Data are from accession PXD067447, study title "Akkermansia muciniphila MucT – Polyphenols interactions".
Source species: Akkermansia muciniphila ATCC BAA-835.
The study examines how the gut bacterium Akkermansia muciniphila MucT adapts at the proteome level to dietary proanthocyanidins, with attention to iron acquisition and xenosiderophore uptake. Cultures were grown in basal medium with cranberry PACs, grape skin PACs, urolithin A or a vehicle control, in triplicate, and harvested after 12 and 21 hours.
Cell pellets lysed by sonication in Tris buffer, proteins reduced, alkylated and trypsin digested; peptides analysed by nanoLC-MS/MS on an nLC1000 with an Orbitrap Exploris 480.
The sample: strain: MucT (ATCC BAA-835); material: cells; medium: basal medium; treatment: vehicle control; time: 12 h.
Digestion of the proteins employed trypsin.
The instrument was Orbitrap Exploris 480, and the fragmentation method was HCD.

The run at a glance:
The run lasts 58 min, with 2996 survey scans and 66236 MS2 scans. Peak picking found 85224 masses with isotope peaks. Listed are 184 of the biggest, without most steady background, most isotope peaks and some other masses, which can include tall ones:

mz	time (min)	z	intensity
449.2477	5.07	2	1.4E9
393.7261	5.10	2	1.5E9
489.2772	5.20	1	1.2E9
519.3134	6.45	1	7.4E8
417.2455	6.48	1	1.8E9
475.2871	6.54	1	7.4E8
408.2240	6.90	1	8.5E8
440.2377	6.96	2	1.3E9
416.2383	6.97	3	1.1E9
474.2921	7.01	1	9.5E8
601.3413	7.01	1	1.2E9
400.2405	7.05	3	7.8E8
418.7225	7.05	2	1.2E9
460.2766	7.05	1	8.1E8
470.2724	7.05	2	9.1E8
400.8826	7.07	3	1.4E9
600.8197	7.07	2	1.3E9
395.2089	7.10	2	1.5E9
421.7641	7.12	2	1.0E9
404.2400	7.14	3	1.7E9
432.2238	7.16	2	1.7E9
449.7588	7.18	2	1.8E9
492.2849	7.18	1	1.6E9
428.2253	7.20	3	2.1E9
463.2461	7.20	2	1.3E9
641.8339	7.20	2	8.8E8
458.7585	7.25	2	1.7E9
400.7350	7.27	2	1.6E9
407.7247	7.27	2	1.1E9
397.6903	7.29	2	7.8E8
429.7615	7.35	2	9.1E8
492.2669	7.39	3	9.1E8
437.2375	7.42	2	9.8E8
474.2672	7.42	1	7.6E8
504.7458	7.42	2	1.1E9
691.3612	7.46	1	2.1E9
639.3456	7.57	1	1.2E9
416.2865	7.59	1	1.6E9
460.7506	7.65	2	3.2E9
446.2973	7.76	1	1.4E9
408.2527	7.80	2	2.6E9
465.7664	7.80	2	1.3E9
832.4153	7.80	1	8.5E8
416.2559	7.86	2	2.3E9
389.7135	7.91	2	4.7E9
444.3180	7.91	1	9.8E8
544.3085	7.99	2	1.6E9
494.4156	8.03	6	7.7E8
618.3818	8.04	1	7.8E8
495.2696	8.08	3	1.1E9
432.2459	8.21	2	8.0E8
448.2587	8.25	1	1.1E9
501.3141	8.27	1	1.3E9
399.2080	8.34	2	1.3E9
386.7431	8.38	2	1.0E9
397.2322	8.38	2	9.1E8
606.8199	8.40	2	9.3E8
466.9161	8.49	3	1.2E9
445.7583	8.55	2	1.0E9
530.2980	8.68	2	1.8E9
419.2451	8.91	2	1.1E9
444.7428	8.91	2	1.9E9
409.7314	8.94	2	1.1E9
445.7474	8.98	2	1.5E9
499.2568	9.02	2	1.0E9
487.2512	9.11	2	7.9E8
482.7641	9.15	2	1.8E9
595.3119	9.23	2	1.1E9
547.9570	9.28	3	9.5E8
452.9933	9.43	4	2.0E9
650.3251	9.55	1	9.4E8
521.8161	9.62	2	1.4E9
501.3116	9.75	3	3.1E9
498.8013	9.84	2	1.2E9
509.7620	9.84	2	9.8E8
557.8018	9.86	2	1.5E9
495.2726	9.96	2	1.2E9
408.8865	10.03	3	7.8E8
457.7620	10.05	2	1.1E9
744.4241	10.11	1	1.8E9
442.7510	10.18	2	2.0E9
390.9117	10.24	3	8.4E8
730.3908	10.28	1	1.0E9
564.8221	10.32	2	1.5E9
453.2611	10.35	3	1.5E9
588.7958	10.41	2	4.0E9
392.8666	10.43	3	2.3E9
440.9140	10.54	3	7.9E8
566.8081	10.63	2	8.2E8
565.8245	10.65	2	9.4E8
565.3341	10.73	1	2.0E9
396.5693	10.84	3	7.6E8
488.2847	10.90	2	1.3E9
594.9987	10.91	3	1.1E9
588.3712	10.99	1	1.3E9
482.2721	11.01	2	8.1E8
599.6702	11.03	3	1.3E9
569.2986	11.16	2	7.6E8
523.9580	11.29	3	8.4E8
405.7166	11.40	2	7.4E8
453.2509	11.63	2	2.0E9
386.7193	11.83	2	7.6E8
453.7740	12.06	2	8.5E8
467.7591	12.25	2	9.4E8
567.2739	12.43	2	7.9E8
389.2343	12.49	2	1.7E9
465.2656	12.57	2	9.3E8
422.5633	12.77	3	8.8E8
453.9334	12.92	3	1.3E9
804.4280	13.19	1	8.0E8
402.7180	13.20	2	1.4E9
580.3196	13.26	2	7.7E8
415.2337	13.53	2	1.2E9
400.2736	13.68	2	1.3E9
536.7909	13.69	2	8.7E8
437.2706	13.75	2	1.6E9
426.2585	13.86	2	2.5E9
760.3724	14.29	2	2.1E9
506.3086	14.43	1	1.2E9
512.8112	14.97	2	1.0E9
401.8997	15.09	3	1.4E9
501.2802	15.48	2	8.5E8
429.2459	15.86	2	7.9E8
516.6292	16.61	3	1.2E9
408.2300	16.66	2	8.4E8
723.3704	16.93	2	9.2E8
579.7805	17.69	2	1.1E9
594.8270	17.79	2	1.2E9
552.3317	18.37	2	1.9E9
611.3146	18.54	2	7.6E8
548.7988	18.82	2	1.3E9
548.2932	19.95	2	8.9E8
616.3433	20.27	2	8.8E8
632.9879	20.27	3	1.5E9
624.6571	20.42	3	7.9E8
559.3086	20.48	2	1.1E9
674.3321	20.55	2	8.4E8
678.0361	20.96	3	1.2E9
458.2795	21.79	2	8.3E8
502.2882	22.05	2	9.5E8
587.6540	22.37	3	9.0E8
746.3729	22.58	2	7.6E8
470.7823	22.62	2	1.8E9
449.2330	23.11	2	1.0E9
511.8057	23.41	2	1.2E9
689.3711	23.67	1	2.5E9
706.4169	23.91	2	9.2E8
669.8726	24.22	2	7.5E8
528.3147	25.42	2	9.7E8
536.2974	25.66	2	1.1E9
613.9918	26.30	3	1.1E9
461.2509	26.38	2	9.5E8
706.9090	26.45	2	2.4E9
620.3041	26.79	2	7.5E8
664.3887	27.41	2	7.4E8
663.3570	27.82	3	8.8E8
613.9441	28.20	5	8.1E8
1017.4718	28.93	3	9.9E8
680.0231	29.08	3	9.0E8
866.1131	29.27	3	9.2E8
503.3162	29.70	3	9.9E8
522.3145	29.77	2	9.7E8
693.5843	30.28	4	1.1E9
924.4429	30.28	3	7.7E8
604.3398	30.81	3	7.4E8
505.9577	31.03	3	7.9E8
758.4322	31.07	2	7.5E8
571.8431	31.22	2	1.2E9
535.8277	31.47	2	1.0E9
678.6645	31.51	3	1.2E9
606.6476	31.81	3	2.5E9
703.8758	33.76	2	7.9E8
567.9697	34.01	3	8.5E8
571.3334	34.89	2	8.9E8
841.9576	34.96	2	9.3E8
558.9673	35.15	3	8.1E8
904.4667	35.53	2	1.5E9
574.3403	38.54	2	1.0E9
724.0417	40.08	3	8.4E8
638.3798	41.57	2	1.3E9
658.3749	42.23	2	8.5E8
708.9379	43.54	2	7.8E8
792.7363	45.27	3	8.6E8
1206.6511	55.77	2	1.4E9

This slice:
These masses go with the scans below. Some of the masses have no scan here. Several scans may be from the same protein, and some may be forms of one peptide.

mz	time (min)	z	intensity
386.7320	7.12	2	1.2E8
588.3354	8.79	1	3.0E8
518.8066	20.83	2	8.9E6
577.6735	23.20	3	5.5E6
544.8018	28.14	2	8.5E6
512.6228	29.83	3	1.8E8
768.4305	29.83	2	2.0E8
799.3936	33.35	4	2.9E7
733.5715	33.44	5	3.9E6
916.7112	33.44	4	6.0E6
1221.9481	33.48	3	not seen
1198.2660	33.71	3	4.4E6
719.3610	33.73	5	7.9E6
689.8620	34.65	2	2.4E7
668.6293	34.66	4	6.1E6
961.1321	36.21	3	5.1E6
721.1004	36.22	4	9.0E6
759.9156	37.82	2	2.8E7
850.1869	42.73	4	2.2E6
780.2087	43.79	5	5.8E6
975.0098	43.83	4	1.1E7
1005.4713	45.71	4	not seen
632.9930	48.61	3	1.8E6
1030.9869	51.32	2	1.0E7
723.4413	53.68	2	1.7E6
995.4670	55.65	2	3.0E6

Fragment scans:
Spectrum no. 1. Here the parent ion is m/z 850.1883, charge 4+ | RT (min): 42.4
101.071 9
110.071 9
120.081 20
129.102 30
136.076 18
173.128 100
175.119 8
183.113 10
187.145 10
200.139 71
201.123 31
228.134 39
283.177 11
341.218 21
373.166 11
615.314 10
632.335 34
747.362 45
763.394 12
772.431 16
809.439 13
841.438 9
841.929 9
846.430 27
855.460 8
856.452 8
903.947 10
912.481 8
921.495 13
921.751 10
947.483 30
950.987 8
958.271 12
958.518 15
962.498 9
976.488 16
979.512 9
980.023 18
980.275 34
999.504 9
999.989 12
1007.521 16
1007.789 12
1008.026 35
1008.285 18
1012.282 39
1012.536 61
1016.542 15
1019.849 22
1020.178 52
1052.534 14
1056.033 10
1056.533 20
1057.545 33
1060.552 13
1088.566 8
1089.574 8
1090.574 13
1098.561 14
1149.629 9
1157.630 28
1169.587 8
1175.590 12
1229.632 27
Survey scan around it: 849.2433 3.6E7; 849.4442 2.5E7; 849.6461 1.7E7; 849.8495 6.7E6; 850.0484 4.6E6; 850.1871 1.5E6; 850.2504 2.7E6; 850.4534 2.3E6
Peaks accounted for: 101.071 (imm. Q), 120.081 (imm. F), 136.076 (imm. Y), 175.119 (y1), 200.139 (a2), 228.134 (b2), 283.177 (int. KPG), 341.218 (b3), 615.314 (y6-NH3), 632.335 (y6), 747.362 (y7), 846.430 (y8), 903.947 (y17++), 947.483 (y9), 1019.849 (y27+++), 1020.178 (y27+++ isotope), 1057.545 (y28+++), 1169.587 (b20++), 1175.590 (y11)
Ranking:
#1 NLIMNFQGLRFEKPGNYSIDLTVDGELASR (prob. 0.90)

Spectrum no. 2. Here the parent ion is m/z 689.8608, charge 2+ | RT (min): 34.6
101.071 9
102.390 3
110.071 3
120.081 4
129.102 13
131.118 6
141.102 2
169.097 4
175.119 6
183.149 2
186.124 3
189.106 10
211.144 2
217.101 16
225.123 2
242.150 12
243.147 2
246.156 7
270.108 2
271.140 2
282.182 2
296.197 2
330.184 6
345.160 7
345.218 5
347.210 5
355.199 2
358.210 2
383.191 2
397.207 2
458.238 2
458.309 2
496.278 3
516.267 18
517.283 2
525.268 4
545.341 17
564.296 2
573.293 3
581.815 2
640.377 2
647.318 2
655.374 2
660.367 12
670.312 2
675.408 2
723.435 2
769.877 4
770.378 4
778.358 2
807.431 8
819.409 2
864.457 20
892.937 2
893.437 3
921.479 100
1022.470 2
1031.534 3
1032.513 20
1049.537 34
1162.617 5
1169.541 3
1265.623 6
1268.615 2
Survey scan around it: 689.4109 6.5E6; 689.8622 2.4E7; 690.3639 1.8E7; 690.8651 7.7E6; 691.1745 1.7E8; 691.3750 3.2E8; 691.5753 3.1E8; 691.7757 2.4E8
Peaks accounted for: 101.071 (imm. Q), 120.081 (imm. F), 175.119 (y1), 189.106 (a2), 217.101 (b2), 242.150 (int. IQ), 246.156 (y2), 330.184 (b3), 345.160 (int. CIQ), 458.238 (b4), 458.309 (y4), 516.267 (y10-H2O++), 525.268 (y10++), 545.341 (y5), 581.815 (y11++), 660.367 (y6), 807.431 (y7), 864.457 (y8), 921.479 (y9), 1031.534 (y10-H2O), 1032.513 (y10-NH3), 1049.537 (y10), 1162.617 (y11), 1265.623 (y12)
Ranking:
#1 LCIQGGFDSLVAR (prob. 0.99)
Further peaks fit a co-eluting peptide: APIFVGGGVVFGPRPCDYSK/3 at m/z 689.36, with 169.097 (b2), 282.182 (b3), 397.207 (y3), 1022.470 (y9), 1169.541 (y10), 1268.615 (y11)

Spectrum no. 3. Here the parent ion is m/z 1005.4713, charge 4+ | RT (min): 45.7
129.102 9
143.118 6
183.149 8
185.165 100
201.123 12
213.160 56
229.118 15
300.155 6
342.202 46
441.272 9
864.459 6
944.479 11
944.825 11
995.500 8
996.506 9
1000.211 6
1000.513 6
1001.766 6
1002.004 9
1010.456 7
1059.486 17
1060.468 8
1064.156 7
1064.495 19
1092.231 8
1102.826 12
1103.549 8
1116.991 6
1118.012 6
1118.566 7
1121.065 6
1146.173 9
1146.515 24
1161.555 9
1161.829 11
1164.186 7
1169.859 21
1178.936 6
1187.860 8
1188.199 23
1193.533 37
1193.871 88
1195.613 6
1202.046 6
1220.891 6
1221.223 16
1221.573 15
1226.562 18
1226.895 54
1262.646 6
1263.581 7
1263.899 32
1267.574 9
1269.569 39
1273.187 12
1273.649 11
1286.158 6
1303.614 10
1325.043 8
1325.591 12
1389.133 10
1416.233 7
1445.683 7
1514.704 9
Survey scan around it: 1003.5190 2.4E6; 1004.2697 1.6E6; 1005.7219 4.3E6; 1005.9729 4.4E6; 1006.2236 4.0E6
Peaks accounted for: 185.165 (a2), 201.123 (int. VE-CO), 213.160 (b2), 229.118 (int. VE), 300.155 (int. EVA), 342.202 (b3), 441.272 (b4), 1059.486 (y18++), 1064.156 (y27+++), 1064.495 (y27+++ isotope), 1116.991 (y19++), 1146.173 (y29+++), 1146.515 (y29+++ isotope), 1169.859 (y30+++), 1193.533 (y31+++), 1193.871 (y31+++ isotope), 1202.046 (y21++), 1226.562 (y32+++), 1226.895 (y32+++ isotope), 1267.574 (y22++), 1269.569 (y33+++), 1389.133 (y24++), 1445.683 (y25++)
Ranking:
#1 LVEVAAMDYHLKDMGIDMAGEFNRRLMSNFQSSEN (prob. 0.90)

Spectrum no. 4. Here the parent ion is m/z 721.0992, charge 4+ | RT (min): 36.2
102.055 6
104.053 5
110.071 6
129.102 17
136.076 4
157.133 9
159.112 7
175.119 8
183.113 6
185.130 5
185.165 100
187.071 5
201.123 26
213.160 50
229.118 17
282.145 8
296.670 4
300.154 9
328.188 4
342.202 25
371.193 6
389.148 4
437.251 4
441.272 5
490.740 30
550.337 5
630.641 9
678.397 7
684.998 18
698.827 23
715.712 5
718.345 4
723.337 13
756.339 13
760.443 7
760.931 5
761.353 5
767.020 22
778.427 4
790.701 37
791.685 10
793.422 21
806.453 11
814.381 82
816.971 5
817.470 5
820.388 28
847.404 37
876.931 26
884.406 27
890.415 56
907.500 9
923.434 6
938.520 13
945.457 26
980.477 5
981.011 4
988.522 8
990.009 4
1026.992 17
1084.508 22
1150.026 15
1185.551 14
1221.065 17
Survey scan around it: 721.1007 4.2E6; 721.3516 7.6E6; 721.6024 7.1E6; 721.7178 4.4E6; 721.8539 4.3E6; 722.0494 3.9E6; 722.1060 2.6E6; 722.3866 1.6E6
Relative to scan 3, this peptide measures about 1137.49 Da lighter. Recurring here: scan 3's b2, b3 and b4. Moved by the same mass, divided by the ion's charge: that scan's y18++ to 490.740 (y8++ here), y22++ to 698.827 (y12++ here), y24++ to 820.388 (y14++ here), y25++ to 876.931 (y15++ here), y27+++ to 684.998 (y17+++ here).
Peaks accounted for: 102.055 (imm. E), 104.053 (imm. M), 110.071 (imm. H), 136.076 (imm. Y), 175.119 (y1), 185.165 (a2), 187.071 (int. GE), 201.123 (int. VE-CO), 213.160 (b2), 229.118 (int. VE), 282.145 (int. EVA-H2O), 296.670 (y4++), 300.154 (int. EVA), 328.188 (int. VEV), 342.202 (b3), 371.193 (int. EVAA), 389.148 (int. AAMD), 441.272 (b4), 490.740 (y8++), 630.641 (y16+++), 684.998 (y17+++), 698.827 (y12++), 723.337 (y18+++), 756.339 (y13++), 767.020 (y19+++), 790.701 (y20+++), 814.381 (y21+++), 820.388 (y14++), 847.404 (y22+++), 876.931 (y15++), 890.415 (y23+++), 923.434 (y24+++), 945.457 (y16++), 980.477 (y8), 1026.992 (y17++), 1084.508 (y18++), 1150.026 (y19++), 1185.551 (y20++), 1221.065 (y21++)
Ranking:
#1 LVEVAAMDYHLKDMGIDMAGEFNRR (prob. 0.99)

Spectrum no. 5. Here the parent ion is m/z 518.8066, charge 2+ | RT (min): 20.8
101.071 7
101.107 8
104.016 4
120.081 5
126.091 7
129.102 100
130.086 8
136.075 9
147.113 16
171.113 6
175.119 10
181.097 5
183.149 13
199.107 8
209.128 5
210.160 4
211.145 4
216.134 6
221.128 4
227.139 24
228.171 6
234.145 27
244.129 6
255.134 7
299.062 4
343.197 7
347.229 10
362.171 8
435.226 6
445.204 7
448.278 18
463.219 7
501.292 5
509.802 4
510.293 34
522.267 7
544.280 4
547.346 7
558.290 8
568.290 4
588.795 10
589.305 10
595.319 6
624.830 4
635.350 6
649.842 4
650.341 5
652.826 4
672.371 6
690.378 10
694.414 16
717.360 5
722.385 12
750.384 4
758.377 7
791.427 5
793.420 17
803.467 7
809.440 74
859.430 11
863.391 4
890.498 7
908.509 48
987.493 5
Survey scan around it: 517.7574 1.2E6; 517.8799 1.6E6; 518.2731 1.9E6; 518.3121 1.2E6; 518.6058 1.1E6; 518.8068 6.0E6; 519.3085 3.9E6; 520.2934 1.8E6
Peaks accounted for: 101.107 (a1), 120.081 (imm. F), 129.102 (y1-H2O), 130.086 (y1-NH3), 147.113 (y1), 210.160 (b2-H2O), 211.145 (b2-NH3), 216.134 (y2-H2O), 228.171 (b2), 234.145 (y2), 343.197 (b3), 347.229 (y3), 362.171 (int. VDF), 448.278 (y4), 463.219 (int. DFVT), 509.802 (prec-H2O++), 510.293 (prec-NH3++), 547.346 (y5), 672.371 (b6-H2O), 690.378 (b6), 694.414 (y6), 791.427 (y7-H2O), 803.467 (b7), 809.440 (y7), 890.498 (b8), 908.509 (y8)
Ranking:
#1 KVDFVTLSK (prob. 0.99)

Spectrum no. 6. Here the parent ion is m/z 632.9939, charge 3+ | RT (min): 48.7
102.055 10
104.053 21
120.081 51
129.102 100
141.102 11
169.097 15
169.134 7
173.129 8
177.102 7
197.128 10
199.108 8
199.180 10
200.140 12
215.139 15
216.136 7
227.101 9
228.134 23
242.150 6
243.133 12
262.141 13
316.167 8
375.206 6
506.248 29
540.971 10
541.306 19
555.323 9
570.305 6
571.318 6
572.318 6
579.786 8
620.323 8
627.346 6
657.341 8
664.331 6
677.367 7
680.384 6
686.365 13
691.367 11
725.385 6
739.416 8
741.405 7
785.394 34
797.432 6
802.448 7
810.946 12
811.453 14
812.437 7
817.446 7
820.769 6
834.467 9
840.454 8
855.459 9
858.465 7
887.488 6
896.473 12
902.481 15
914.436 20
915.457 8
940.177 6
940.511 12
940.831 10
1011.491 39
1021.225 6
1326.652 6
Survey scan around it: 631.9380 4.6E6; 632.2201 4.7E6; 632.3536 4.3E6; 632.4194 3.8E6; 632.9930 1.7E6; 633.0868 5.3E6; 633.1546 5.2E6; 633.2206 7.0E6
Peaks accounted for: 102.055 (imm. E), 120.081 (imm. F), 200.140 (a2), 228.134 (b2), 316.167 (int. PAF), 375.206 (b3), 506.248 (y9++), 570.305 (y4), 571.318 (b5), 579.786 (y10++), 657.341 (y5), 739.416 (b7), 785.394 (y7), 914.436 (y8), 1011.491 (y9), 1326.652 (y12)
Ranking:
#1 INFPVPAFPEGASFFTR (prob. 0.99)

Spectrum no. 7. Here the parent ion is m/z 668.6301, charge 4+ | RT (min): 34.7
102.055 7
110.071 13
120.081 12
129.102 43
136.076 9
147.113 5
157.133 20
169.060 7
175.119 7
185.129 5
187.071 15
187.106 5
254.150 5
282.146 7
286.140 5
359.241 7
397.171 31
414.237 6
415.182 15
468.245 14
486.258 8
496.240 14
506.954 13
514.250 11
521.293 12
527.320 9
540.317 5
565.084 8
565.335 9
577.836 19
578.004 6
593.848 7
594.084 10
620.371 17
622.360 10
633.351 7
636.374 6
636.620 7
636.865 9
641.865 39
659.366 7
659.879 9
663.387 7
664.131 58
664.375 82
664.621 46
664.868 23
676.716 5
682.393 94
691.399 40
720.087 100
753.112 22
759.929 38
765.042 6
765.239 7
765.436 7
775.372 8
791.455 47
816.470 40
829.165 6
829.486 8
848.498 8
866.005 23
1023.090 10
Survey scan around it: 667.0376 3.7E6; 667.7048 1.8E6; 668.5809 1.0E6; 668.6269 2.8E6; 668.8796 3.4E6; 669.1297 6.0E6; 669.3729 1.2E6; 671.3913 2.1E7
Peaks accounted for: 102.055 (a1), 110.071 (imm. H), 157.133 (int. IA-CO), 169.060 (b2-H2O), 175.119 (y1), 185.129 (int. IA), 187.071 (b2), 187.106 (int. SV), 282.146 (b3-H2O), 286.140 (int. GLD), 359.241 (y3), 397.171 (b4-H2O), 414.237 (int. GEKV), 415.182 (b4), 486.258 (a5), 496.240 (b5-H2O), 506.954 (y14+++), 514.250 (b5), 521.293 (y10++), 577.836 (y11++), 620.371 (y17+++), 633.351 (y12-NH3++), 641.865 (y12++), 663.387 (y18+++), 664.131 (prec-H2O++++), 664.375 (prec-NH3++++), 664.621 (prec-NH3++++ isotope), 664.868 (prec-NH3++++ 2nd isotope), 682.393 (y19+++), 691.399 (y13++), 720.087 (y20+++), 753.112 (y21+++), 759.929 (y14++), 791.455 (y22+++), 816.470 (y15++), 866.005 (y16++), 1023.090 (y19++)
Ranking:
#1 EGLDVLGEKVLHVQLSVAPGRDIAR (prob. 0.99)

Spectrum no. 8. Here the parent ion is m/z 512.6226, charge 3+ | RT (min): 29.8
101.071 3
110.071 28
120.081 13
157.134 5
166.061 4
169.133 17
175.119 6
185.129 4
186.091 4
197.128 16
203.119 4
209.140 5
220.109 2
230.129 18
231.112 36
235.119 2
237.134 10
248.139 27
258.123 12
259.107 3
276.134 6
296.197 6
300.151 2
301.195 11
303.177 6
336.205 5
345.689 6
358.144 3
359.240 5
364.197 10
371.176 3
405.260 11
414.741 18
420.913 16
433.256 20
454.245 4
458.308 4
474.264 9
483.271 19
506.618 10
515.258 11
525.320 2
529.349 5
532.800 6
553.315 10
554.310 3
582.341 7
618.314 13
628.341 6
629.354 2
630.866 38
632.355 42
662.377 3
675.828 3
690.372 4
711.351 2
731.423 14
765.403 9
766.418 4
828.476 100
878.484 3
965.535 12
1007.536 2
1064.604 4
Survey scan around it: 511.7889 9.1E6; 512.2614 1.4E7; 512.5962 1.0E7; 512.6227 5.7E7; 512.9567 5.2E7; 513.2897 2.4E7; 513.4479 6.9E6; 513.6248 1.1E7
Peaks accounted for: 101.071 (a1), 110.071 (imm. H), 120.081 (imm. F), 169.133 (int. PV-CO), 175.119 (y1), 197.128 (int. PV), 209.140 (int. VH-CO), 235.119 (int. HP), 237.134 (int. VH), 248.139 (a2), 258.123 (b2-H2O), 259.107 (b2-NH3), 276.134 (b2), 296.197 (int. PVV), 336.205 (int. VVH), 345.689 (b6-H2O++), 359.240 (y3), 371.176 (int. PVCA), 414.741 (y8++), 420.913 (y12+++), 433.256 (int. PVVH), 454.245 (b4-H2O), 458.308 (y4), 483.271 (y9++), 506.618 (prec-H2O+++), 529.349 (y5), 532.800 (y10++), 553.315 (b5-H2O), 582.341 (y11++), 630.866 (y12++), 632.355 (y6), 690.372 (b6-H2O), 731.423 (y7), 828.476 (y8), 965.535 (y9), 1064.604 (y10)
Ranking:
#1 QFPVVHPVCAVALR (prob. 0.99)
Further peaks fit a co-eluting peptide: IADPMELHLPDAGR/3 at m/z 512.26, with 185.129 (b2), 303.177 (y3), 515.258 (y5), 628.341 (y6), 765.403 (y7), 878.484 (y8)

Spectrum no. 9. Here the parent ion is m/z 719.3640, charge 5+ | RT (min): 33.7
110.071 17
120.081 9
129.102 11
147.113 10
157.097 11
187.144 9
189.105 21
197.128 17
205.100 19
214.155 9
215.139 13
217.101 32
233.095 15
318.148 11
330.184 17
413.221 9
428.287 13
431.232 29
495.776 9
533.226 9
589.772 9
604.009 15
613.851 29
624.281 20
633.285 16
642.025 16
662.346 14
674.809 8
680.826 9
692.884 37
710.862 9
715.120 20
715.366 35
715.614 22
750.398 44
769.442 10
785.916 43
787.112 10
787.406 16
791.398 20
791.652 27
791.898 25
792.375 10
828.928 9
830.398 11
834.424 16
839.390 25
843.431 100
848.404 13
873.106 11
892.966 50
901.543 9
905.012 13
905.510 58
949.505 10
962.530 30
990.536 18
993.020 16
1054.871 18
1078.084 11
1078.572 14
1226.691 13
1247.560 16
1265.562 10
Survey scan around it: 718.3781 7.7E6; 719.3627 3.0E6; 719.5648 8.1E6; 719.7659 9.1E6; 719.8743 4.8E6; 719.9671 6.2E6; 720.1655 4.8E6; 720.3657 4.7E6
Peaks accounted for: 110.071 (imm. H), 129.102 (y1-H2O), 147.113 (y1), 187.144 (int. LT-CO), 189.105 (a2), 197.128 (int. LT-H2O), 215.139 (int. LT), 217.101 (b2), 318.148 (int. CLT), 330.184 (b3), 413.221 (b4-H2O), 431.232 (b4), 613.851 (y10++), 662.346 (y18+++), 692.884 (y12++), 750.398 (y13++), 785.916 (y14++), 834.424 (y15-H2O++), 839.390 (b16-H2O++), 843.431 (y15++), 848.404 (b16++), 892.966 (y16++), 949.505 (y17++), 993.020 (y18++), 1078.084 (y20++), 1226.691 (y10)
Ranking:
#1 ICLTPEDEGTHELGLSIVDADGTPLDKERMPIK (prob. 0.90)

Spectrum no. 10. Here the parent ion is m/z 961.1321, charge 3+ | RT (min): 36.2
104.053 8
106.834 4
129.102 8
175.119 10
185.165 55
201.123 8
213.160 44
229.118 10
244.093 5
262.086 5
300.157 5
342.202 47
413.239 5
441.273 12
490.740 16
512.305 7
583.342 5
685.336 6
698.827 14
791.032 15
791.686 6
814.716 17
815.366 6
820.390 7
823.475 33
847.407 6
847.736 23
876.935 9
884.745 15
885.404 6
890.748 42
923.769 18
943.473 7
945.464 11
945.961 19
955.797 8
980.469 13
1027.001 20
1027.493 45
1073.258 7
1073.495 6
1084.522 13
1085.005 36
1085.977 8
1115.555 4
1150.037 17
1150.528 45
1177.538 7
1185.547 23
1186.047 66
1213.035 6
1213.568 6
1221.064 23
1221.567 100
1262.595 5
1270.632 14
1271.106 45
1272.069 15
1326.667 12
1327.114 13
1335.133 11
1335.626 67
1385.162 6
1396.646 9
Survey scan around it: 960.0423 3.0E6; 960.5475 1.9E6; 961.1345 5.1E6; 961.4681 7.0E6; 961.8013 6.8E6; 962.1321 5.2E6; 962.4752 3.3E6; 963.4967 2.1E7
Same neutral mass as scan 4, in a different charge state and at about the same time. Shared peaks include that scan's y15++, y16++, y17++, y18++, y19++, y20++, y21++ and y22+++.
Peaks accounted for: 104.053 (imm. M), 175.119 (y1), 185.165 (a2), 213.160 (b2), 300.157 (int. EVA), 342.202 (b3), 441.273 (b4), 490.740 (y8++), 512.305 (b5), 583.342 (b6), 698.827 (y12++), 820.390 (y14++), 847.407 (y22+++), 876.935 (y15++), 945.464 (y16++), 945.961 (y16++ isotope), 980.469 (y8), 1027.001 (y17++), 1084.522 (y18++), 1150.037 (y19++), 1185.547 (y20++), 1221.064 (y21++), 1335.133 (y23++), 1396.646 (y12)
Ranking:
#1 LVEVAAMDYHLKDMGIDMAGEFNRR (prob. 0.99)

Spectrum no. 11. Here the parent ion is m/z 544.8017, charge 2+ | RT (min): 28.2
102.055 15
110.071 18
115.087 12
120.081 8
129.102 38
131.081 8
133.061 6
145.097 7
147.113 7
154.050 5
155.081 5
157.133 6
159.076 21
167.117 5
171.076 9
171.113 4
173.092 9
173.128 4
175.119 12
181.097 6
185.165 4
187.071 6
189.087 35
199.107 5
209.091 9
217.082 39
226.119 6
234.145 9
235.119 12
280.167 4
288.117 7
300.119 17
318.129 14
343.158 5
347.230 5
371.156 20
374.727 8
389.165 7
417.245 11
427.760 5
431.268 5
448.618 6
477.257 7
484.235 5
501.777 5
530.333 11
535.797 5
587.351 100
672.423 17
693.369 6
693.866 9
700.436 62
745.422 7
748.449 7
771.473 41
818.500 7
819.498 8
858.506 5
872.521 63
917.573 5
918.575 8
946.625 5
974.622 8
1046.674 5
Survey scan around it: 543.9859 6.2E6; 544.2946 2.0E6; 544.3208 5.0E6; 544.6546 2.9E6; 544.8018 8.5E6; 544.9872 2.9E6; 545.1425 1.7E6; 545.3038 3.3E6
Peaks accounted for: 102.055 (imm. E), 145.097 (int. TA-CO), 155.081 (int. TA-H2O), 171.113 (int. LG), 173.092 (int. TA), 175.119 (y1), 189.087 (a2), 217.082 (b2), 300.119 (b3-H2O), 318.129 (b3), 371.156 (b4-H2O), 389.165 (b4), 417.245 (y3), 427.760 (y8-H2O++), 484.235 (b5-H2O), 530.333 (y4), 535.797 (prec-H2O++), 587.351 (y5), 700.436 (y6), 771.473 (y7), 872.521 (y8)
Ranking:
#1 SETALGLIER (prob. 0.99)
Further peaks fit a co-eluting peptide: TGEPTVKVSGLTILSK/3 at m/z 543.99, with 147.113 (y1), 159.076 (b2), 234.145 (y2), 288.117 (b3), 347.230 (y3), 818.500 (y8), 917.573 (y9)

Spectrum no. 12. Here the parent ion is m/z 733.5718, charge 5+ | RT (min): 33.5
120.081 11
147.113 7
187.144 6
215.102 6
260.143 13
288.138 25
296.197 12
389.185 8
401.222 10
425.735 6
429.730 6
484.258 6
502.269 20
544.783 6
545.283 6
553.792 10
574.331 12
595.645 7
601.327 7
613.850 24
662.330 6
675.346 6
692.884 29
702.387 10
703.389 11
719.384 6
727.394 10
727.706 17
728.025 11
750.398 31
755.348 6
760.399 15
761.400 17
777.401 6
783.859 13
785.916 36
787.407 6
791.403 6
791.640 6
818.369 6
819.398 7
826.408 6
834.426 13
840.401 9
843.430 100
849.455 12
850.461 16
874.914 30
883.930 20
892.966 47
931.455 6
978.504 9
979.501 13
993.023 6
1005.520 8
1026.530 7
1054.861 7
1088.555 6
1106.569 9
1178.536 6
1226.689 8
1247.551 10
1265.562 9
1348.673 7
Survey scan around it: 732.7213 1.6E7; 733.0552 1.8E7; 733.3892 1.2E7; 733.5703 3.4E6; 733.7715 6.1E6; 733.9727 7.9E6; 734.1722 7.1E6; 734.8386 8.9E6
Peaks accounted for: 147.113 (y1), 215.102 (int. VD), 260.143 (a2), 288.138 (b2), 389.185 (int. C(pam)LT), 401.222 (b3), 484.258 (b4-H2O), 502.269 (b4), 545.283 (int. KERM), 595.645 (y16+++), 613.850 (y10++), 692.884 (y12++), 750.398 (y13++), 755.348 (b13++), 777.401 (y14-NH3++), 783.859 (b14++), 785.916 (y14++), 834.426 (y15-H2O++), 840.401 (b15++), 843.430 (y15++), 874.914 (b16-H2O++), 892.966 (y16++), 931.455 (b17-H2O++), 979.501 (y27+++), 993.023 (y18++), 1054.861 (y29+++), 1226.689 (y10)
Ranking:
#1 IC(pam)LTPEDEGTHELGLSIVDADGTPLDKERMPIK (prob. 0.40)
#2 something unlisted (prob. 0.60)

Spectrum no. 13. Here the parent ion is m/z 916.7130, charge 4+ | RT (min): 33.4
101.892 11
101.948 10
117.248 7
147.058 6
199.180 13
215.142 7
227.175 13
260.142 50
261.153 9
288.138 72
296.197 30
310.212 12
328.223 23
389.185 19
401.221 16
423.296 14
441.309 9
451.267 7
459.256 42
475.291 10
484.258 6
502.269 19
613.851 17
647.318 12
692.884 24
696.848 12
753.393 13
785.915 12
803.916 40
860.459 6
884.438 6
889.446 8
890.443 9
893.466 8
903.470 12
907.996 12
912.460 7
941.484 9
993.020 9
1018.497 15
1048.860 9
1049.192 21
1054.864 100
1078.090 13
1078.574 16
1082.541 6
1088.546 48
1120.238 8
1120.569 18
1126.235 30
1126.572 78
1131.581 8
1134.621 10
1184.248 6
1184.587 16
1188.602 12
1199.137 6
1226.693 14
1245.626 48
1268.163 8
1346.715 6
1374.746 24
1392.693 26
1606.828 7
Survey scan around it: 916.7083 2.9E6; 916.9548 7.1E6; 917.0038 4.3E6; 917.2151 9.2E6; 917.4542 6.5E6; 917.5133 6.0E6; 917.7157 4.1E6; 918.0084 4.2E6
Peaks accounted for: 260.142 (a2), 288.138 (b2), 389.185 (int. C(pam)LT), 401.221 (b3), 451.267 (y7++), 484.258 (b4-H2O), 502.269 (b4), 613.851 (y10++), 692.884 (y12++), 785.915 (y14++), 912.460 (prec-NH3++++), 993.020 (y18++), 1054.864 (y29+++), 1088.546 (y30+++), 1126.235 (y31+++), 1126.572 (y31+++ isotope), 1134.621 (y21++), 1184.248 (y32+++), 1184.587 (y32+++ isotope), 1199.137 (y22++), 1226.693 (y10), 1346.715 (y25++)
Ranking:
#1 IC(pam)LTPEDEGTHELGLSIVDADGTPLDKERMPIK (prob. 0.40)
#2 something unlisted (prob. 0.60)

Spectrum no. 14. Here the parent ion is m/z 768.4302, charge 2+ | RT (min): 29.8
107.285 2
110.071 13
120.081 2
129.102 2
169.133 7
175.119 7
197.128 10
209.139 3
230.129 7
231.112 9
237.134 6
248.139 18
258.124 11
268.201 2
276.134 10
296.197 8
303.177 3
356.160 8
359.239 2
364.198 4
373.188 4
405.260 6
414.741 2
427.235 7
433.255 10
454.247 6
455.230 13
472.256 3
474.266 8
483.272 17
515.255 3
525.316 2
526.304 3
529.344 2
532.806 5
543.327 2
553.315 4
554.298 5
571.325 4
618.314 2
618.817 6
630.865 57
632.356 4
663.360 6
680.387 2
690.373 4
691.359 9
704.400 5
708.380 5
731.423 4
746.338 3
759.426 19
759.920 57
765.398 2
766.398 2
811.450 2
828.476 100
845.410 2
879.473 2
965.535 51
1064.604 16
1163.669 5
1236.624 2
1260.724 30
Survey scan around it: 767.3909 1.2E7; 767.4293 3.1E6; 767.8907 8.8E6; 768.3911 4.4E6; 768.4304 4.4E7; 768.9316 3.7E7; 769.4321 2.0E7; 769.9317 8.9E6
The same neutral mass as scan 8, in a different charge state and at about the same time. Recurring here: that scan's y7, y8, y8++, y9, y9++, y10, y10++ and y12++.
Peaks accounted for: 110.071 (imm. H), 120.081 (imm. F), 169.133 (int. PV-CO), 175.119 (y1), 197.128 (int. PV), 209.139 (int. VH-CO), 237.134 (int. VH), 248.139 (a2), 258.124 (b2-H2O), 276.134 (b2), 296.197 (int. PVV), 356.160 (b3-NH3), 359.239 (y3), 373.188 (b3), 414.741 (y8++), 433.255 (int. PVVH), 454.247 (b4-H2O), 455.230 (b4-NH3), 472.256 (b4), 483.272 (y9++), 529.344 (y5), 532.806 (y10++), 543.327 (a5), 553.315 (b5-H2O), 554.298 (b5-NH3), 571.325 (b5), 630.865 (y12++), 632.356 (y6), 680.387 (a6), 690.373 (b6-H2O), 691.359 (b6-NH3), 704.400 (y13++), 708.380 (b6), 731.423 (y7), 759.426 (prec-H2O++), 759.920 (prec-NH3++), 811.450 (y8-NH3), 828.476 (y8), 965.535 (y9), 1064.604 (y10), 1163.669 (y11), 1260.724 (y12)
Ranking:
#1 QFPVVHPVCAVALR (prob. 0.99)

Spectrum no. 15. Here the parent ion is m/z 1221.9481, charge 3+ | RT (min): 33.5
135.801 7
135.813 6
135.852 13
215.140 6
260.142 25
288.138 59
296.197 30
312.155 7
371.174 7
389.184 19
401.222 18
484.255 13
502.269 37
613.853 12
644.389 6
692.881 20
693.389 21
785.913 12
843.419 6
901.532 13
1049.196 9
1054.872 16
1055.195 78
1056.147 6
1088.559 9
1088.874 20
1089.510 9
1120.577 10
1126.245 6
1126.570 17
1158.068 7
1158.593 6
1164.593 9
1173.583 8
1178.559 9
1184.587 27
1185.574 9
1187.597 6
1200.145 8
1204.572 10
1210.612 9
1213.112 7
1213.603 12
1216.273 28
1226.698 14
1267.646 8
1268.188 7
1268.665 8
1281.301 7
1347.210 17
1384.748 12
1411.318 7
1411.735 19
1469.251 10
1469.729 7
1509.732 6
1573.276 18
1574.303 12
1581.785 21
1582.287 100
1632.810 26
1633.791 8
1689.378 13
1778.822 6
Peaks accounted for: 260.142 (a2), 288.138 (b2), 371.174 (int. C(pam)LT-H2O), 389.184 (int. C(pam)LT), 401.222 (b3), 484.255 (b4-H2O), 502.269 (b4), 613.853 (y10++), 644.389 (y5), 692.881 (y12++), 693.389 (y12++ isotope), 785.913 (y14++), 843.419 (y15++), 901.532 (y7), 1216.273 (prec-NH3+++), 1226.698 (y10), 1267.646 (y23++), 1384.748 (y12), 1573.276 (y29-NH3++), 1581.785 (y29++)
Ranking:
#1 IC(pam)LTPEDEGTHELGLSIVDADGTPLDKERMPIK (prob. 0.40)
#2 something unlisted (prob. 0.60)

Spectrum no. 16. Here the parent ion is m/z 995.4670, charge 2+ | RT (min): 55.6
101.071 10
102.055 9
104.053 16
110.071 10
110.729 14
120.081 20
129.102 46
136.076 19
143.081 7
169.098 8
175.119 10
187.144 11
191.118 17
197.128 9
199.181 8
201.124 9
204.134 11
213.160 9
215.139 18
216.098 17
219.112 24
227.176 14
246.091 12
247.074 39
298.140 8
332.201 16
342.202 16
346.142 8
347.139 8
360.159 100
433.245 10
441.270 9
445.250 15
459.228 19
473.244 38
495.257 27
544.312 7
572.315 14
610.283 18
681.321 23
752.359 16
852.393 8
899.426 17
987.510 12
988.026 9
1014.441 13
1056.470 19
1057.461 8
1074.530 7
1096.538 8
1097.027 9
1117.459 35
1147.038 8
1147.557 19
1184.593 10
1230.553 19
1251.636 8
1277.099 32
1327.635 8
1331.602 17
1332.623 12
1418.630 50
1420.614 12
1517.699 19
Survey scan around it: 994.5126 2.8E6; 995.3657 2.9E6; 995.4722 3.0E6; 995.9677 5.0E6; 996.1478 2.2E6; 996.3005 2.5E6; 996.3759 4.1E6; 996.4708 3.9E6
Peaks accounted for: 101.071 (imm. Q), 104.053 (imm. M), 120.081 (imm. F), 129.102 (y1-H2O), 136.076 (imm. Y), 143.081 (int. AA), 187.144 (int. TL-CO), 191.118 (int. FA-CO), 197.128 (int. TL-H2O), 199.181 (int. IL-CO), 204.134 (y2), 213.160 (int. LV), 215.139 (int. TL), 219.112 (int. FA), 227.176 (int. IL), 247.074 (b2), 342.202 (int. DIL), 360.159 (b3), 441.270 (int. DILV), 445.250 (a4), 473.244 (b4), 495.257 (y4), 572.315 (b5), 610.283 (y5), 681.321 (y6), 752.359 (y7), 899.426 (y8), 1014.441 (y9), 1117.459 (y10), 1230.553 (y11), 1331.602 (y12), 1418.630 (y13), 1517.699 (y14)
Ranking:
#1 MDILVSTLCDFAADYQGK (prob. 0.99)

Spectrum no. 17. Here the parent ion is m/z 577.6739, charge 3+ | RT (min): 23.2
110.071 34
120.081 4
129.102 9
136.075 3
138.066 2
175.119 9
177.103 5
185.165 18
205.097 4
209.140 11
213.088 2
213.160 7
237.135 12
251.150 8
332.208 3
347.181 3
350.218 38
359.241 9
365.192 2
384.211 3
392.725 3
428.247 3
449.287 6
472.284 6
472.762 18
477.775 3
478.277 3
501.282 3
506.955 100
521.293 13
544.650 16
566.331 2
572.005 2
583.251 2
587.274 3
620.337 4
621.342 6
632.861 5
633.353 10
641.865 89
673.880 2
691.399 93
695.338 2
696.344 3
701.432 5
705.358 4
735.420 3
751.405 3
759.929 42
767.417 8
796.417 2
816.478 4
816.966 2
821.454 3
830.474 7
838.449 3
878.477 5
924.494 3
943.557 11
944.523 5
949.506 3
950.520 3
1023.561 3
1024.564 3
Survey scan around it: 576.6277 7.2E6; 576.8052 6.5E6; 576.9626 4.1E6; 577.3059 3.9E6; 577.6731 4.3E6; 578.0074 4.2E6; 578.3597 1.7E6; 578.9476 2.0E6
Relative to scan 7, this peptide measures about 940.49 Da lighter. Recurring here: scan 7's y1, y3, y10++, y12++, y13++, y14++, y14+++ and y15++.
Peaks accounted for: 110.071 (imm. H), 175.119 (y1), 185.165 (a2), 209.140 (int. HV-CO), 213.160 (b2), 237.135 (int. HV), 251.150 (int. LH), 332.208 (b3-H2O), 350.218 (b3), 359.241 (y3), 365.192 (int. HVQ), 384.211 (y7-NH3++), 392.725 (y7++), 428.247 (y8++), 449.287 (b4), 477.775 (y9++), 478.277 (int. LHVQ), 506.955 (y14+++), 521.293 (y10++), 544.650 (y15+++), 632.861 (y12-H2O++), 633.353 (y12-NH3++), 641.865 (y12++), 691.399 (y13++), 759.929 (y14++), 767.417 (y7-NH3), 816.478 (y15++), 838.449 (y8-NH3), 1023.561 (y10-H2O), 1024.564 (y10-H2O isotope)
Ranking:
#1 VLHVQLSVAPGRDIAR (prob. 0.99)

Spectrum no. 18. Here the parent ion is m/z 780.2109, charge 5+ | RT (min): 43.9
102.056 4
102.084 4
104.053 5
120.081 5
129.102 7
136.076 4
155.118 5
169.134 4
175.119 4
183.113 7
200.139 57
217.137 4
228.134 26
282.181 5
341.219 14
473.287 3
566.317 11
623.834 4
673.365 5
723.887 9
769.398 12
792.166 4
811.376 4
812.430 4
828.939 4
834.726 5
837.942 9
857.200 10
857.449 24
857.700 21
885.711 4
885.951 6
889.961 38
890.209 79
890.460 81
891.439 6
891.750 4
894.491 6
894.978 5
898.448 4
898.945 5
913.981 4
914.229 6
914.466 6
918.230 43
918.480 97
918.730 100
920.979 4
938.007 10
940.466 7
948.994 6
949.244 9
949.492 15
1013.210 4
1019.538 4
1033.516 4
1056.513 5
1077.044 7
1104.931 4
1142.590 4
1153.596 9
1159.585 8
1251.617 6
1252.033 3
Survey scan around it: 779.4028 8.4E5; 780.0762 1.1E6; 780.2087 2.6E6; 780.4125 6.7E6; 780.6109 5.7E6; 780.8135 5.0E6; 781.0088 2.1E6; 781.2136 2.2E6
Relative to scan 1, the neutral mass is about 499.29 Da heavier. Recurring here: scan 1's b2, b3 and y1. Moved by the same mass, divided by the ion's charge: scan 1's y17++ to 1153.596 (y21++ here).
Peaks accounted for: 102.056 (imm. E), 104.053 (imm. M), 120.081 (imm. F), 136.076 (imm. Y), 175.119 (y1), 200.139 (a2), 228.134 (b2), 341.219 (b3), 473.287 (y8++), 566.317 (y10++), 623.834 (y11++), 673.365 (y12++), 723.887 (y13++), 769.398 (y21+++), 828.939 (y15-H2O++), 837.942 (y15++), 894.491 (y16++), 938.007 (y17++), 1019.538 (y18++), 1142.590 (y30+++), 1153.596 (y21++)
Ranking:
#1 NLIMNFQGLRFEKPGNYSIDLTVDGELASRVPFR (prob. 0.90)

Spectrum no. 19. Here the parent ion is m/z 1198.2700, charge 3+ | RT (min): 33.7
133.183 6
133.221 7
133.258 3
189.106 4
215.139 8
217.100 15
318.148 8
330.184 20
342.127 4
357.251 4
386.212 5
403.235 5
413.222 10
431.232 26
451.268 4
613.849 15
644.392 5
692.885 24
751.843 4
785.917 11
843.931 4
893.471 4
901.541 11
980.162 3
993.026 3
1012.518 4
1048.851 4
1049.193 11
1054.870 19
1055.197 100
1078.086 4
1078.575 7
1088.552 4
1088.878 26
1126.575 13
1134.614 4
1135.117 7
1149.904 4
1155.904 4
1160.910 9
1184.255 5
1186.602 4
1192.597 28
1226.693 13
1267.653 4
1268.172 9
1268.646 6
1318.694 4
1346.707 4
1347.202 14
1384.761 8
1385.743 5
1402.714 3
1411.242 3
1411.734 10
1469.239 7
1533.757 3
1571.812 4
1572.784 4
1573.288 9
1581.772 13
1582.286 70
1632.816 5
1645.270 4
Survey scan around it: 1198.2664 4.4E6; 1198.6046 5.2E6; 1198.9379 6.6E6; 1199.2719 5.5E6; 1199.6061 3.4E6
The same neutral mass as scan 9, in a different charge state and at about the same time. Recurring here: that scan's b2, b3, b4, y10, y10++, y12++, y14++ and y18++.
Peaks accounted for: 189.106 (a2), 217.100 (b2), 318.148 (int. CLT), 330.184 (b3), 342.127 (int. PED), 357.251 (y3), 403.235 (a4), 413.222 (b4-H2O), 431.232 (b4), 451.268 (y7++), 613.849 (y10++), 644.392 (y5), 692.885 (y12++), 785.917 (y14++), 993.026 (y18++), 1134.614 (y21++), 1135.117 (y21++ isotope), 1192.597 (prec-NH3+++), 1226.693 (y10), 1346.707 (y25++), 1384.761 (y12), 1402.714 (y26-NH3++), 1572.784 (y29-H2O++), 1573.288 (y29-H2O++ isotope), 1581.772 (y29++)
Ranking:
#1 ICLTPEDEGTHELGLSIVDADGTPLDKERMPIK (prob. 0.90)

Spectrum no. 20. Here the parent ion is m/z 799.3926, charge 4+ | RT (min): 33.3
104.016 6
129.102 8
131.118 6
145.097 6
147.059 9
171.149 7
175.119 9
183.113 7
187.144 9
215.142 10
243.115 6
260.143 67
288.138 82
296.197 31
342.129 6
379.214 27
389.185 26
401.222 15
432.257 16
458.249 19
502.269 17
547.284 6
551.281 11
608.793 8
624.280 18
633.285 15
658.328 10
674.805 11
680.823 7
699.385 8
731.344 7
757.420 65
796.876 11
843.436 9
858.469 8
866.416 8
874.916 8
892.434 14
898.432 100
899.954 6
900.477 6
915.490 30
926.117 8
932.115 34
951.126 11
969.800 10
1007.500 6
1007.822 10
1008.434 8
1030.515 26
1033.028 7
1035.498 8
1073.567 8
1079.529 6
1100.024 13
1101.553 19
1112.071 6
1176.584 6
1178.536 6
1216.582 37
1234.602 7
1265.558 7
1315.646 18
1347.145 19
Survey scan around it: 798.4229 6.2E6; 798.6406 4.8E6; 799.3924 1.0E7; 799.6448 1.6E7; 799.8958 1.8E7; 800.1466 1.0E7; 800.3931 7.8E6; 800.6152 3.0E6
Peaks accounted for: 175.119 (y1), 260.143 (a2), 288.138 (b2), 342.129 (int. PED), 379.214 (y6++), 389.185 (int. C(pam)LT), 401.222 (b3), 432.257 (y3), 458.249 (y8++), 502.269 (b4), 547.284 (y4), 551.281 (y10++), 608.793 (y11++), 658.328 (y12++), 757.420 (y6), 843.436 (y16++), 858.469 (y7), 874.916 (b16-H2O++), 898.432 (y25+++), 915.490 (y8), 932.115 (y26+++), 1030.515 (y9), 1033.028 (y19++), 1101.553 (y10), 1112.071 (y21++), 1176.584 (y22++), 1216.582 (y11), 1315.646 (y12), 1347.145 (y25++)
Ranking:
#1 IC(pam)LTPEDEGTHELGLSIVDADGTPLDKER (prob. 0.75)
#2 something unlisted (prob. 0.25)

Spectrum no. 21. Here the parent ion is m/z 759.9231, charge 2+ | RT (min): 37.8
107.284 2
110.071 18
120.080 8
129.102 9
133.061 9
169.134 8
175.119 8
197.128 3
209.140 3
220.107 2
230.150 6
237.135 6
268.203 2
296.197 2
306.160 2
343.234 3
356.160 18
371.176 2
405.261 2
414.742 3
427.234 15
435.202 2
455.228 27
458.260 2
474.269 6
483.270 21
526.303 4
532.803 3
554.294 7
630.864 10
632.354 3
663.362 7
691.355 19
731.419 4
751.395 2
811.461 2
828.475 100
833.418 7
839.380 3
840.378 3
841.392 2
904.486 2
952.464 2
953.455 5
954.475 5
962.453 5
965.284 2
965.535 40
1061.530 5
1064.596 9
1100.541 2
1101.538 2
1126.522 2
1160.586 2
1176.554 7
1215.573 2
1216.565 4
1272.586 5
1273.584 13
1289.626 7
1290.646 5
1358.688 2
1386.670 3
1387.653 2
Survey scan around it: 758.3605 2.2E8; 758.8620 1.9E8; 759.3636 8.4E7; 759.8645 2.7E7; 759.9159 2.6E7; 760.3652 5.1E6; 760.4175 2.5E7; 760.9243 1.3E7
Relative to scan 14, the neutral mass is about 17.01 Da lighter. Recurring here: scan 14's y7, y8, y8++, y9, y9++, y10, y10++ and y12++. Moved by the same mass: scan 14's b6 to 691.355.
Peaks accounted for: 110.071 (imm. H), 120.080 (imm. F), 169.134 (int. PV-CO), 175.119 (y1), 197.128 (int. PV), 209.140 (int. VH-CO), 237.135 (int. VH), 296.197 (int. PVV), 356.160 (b3), 371.176 (int. PVCA), 414.742 (y8++), 427.234 (a4), 455.228 (b4), 483.270 (y9++), 526.303 (a5), 532.803 (y10++), 554.294 (b5), 630.864 (y12++), 632.354 (y6), 663.362 (a6), 691.355 (b6), 731.419 (y7), 751.395 (prec-NH3++), 828.475 (y8), 965.535 (y9), 1061.530 (b10), 1064.596 (y10), 1160.586 (b11)
Ranking:
#1 (pyro)-QFPVVHPVCAVALR (prob. 0.90)
Further peaks fit a co-eluting peptide: TKLDVEGILDEMR/2 at m/z 759.90, with 230.150 (b2), 306.160 (y2), 343.234 (b3), 435.202 (y3), 458.260 (b4), 833.418 (y7), 962.453 (y8), 1176.554 (y10)

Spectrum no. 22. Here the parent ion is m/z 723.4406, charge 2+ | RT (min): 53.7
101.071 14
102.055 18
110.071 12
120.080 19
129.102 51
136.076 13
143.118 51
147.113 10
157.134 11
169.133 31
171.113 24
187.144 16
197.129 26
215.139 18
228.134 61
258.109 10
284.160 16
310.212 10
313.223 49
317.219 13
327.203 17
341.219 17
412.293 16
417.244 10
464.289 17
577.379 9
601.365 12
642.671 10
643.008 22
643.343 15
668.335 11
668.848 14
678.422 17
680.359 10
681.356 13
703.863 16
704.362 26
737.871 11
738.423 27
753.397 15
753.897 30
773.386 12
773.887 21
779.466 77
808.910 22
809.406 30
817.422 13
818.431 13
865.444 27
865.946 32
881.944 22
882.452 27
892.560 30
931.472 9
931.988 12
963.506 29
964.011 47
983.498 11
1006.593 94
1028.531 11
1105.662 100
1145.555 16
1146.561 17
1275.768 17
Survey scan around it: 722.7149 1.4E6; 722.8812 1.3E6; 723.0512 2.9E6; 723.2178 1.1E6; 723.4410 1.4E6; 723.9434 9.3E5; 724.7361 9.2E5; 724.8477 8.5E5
Peaks accounted for: 120.080 (imm. F), 129.102 (y1-H2O), 143.118 (a2), 147.113 (y1), 171.113 (b2), 228.134 (b3), 313.223 (a4), 317.219 (y3), 327.203 (int. IVN), 341.219 (b4), 464.289 (y4), 601.365 (y11-NH3++), 678.422 (y6), 779.466 (y7), 892.560 (y8), 1006.593 (y9), 1105.662 (y10), 1275.768 (y12)
Ranking:
#1 GLGIVNITTLFGLK (prob. 0.99)

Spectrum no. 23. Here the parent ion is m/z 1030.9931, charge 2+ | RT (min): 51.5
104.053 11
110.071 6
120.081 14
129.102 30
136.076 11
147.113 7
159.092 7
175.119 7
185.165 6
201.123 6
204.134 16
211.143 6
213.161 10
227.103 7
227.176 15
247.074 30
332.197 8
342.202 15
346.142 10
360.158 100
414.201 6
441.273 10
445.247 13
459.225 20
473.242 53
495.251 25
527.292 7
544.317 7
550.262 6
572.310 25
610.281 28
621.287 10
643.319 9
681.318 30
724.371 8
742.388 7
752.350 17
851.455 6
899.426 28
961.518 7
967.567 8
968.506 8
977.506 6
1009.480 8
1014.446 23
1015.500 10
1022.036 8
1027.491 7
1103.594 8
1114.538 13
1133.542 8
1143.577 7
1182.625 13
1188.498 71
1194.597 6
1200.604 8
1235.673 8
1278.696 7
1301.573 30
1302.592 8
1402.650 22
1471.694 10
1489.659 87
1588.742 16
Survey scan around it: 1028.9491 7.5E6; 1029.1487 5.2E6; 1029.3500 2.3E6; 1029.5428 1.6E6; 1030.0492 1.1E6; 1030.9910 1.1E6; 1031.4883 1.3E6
Relative to scan 16, the neutral mass is about 71.05 Da heavier. Shared peaks include that scan's b5, y2, y4, y5, y6, y7, y8 and y9. Moved by the same mass: that scan's y10 to 1188.498, y13 to 1489.659, y14 to 1588.742.
Peaks accounted for: 104.053 (imm. M), 120.081 (imm. F), 129.102 (y1-H2O), 136.076 (imm. Y), 147.113 (y1), 185.165 (int. LV-CO), 204.134 (y2), 213.161 (int. LV), 227.176 (int. IL), 247.074 (b2), 342.202 (int. DIL), 360.158 (b3), 441.273 (int. DILV), 445.247 (a4), 473.242 (b4), 495.251 (y4), 544.317 (a5), 572.310 (b5), 610.281 (y5), 681.318 (y6), 752.350 (y7), 899.426 (y8), 1014.446 (y9), 1188.498 (y10), 1301.573 (y11), 1489.659 (y13), 1588.742 (y14)
Ranking:
#1 MDILVSTLC(pam)DFAADYQGK (prob. 0.90)

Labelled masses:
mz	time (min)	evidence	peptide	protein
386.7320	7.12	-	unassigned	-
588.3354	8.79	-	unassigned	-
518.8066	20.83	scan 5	KVDFVTLSK	hprK
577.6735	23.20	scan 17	VLHVQLSVAPGRDIAR	hprK
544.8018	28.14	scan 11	SETALGLIER	hprK
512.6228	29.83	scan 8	QFPVVHPVCAVALR	Uncharacterized protein (B2UMZ5)
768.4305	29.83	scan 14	QFPVVHPVCAVALR	Uncharacterized protein (B2UMZ5)
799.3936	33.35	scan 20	IC(pam)LTPEDEGTHELGLSIVDADGTPLDKER (uncertain)	Uncharacterized protein (B2UMZ5), if the peptide is right
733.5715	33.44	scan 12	IC(pam)LTPEDEGTHELGLSIVDADGTPLDKERMPIK (only a guess)	Uncharacterized protein (B2UMZ5), if the peptide is right
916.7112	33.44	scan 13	IC(pam)LTPEDEGTHELGLSIVDADGTPLDKERMPIK (only a guess)	Uncharacterized protein (B2UMZ5), if the peptide is right
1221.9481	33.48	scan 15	IC(pam)LTPEDEGTHELGLSIVDADGTPLDKERMPIK (only a guess)	Uncharacterized protein (B2UMZ5), if the peptide is right
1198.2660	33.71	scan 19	ICLTPEDEGTHELGLSIVDADGTPLDKERMPIK	Uncharacterized protein (B2UMZ5)
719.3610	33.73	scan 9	ICLTPEDEGTHELGLSIVDADGTPLDKERMPIK	Uncharacterized protein (B2UMZ5)
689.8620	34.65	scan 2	LCIQGGFDSLVAR	Uncharacterized protein (B2UMZ5)
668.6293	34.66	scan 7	EGLDVLGEKVLHVQLSVAPGRDIAR	hprK
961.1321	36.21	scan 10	LVEVAAMDYHLKDMGIDMAGEFNRR	hprK
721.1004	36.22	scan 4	LVEVAAMDYHLKDMGIDMAGEFNRR	hprK
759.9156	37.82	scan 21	(pyro)-QFPVVHPVCAVALR	Uncharacterized protein (B2UMZ5)
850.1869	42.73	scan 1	NLIMNFQGLRFEKPGNYSIDLTVDGELASR	Uncharacterized protein (B2UMZ5)
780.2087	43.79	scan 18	NLIMNFQGLRFEKPGNYSIDLTVDGELASRVPFR	Uncharacterized protein (B2UMZ5)
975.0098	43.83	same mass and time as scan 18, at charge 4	NLIMNFQGLRFEKPGNYSIDLTVDGELASRVPFR	Uncharacterized protein (B2UMZ5)
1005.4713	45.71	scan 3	LVEVAAMDYHLKDMGIDMAGEFNRRLMSNFQSSEN	hprK
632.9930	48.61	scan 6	INFPVPAFPEGASFFTR	Uncharacterized protein (B2UMZ5)
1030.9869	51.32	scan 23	MDILVSTLC(pam)DFAADYQGK	Uncharacterized protein (B2UMZ5)
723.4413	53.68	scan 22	GLGIVNITTLFGLK	hprK
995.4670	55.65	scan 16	MDILVSTLCDFAADYQGK	Uncharacterized protein (B2UMZ5)

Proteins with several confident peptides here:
- Scans 1, 2, 6, 8, 9, 14, 16, 18, 19, 21 and 23: 7 peptides of Uncharacterized protein (Amuc_0362, B2UMZ5). These scans cover residues 1-129 of its 140 residues. Scans 12, 13, 15 and 20 may belong here too.
- Scans 3, 4, 5, 7, 10, 11, 17 and 22: 7 peptides of HPr kinase/phosphorylase (hprK, B2UMM0). These scans cover residues 9-17, 173-182, 217-230 and 261-320 of its 320 residues.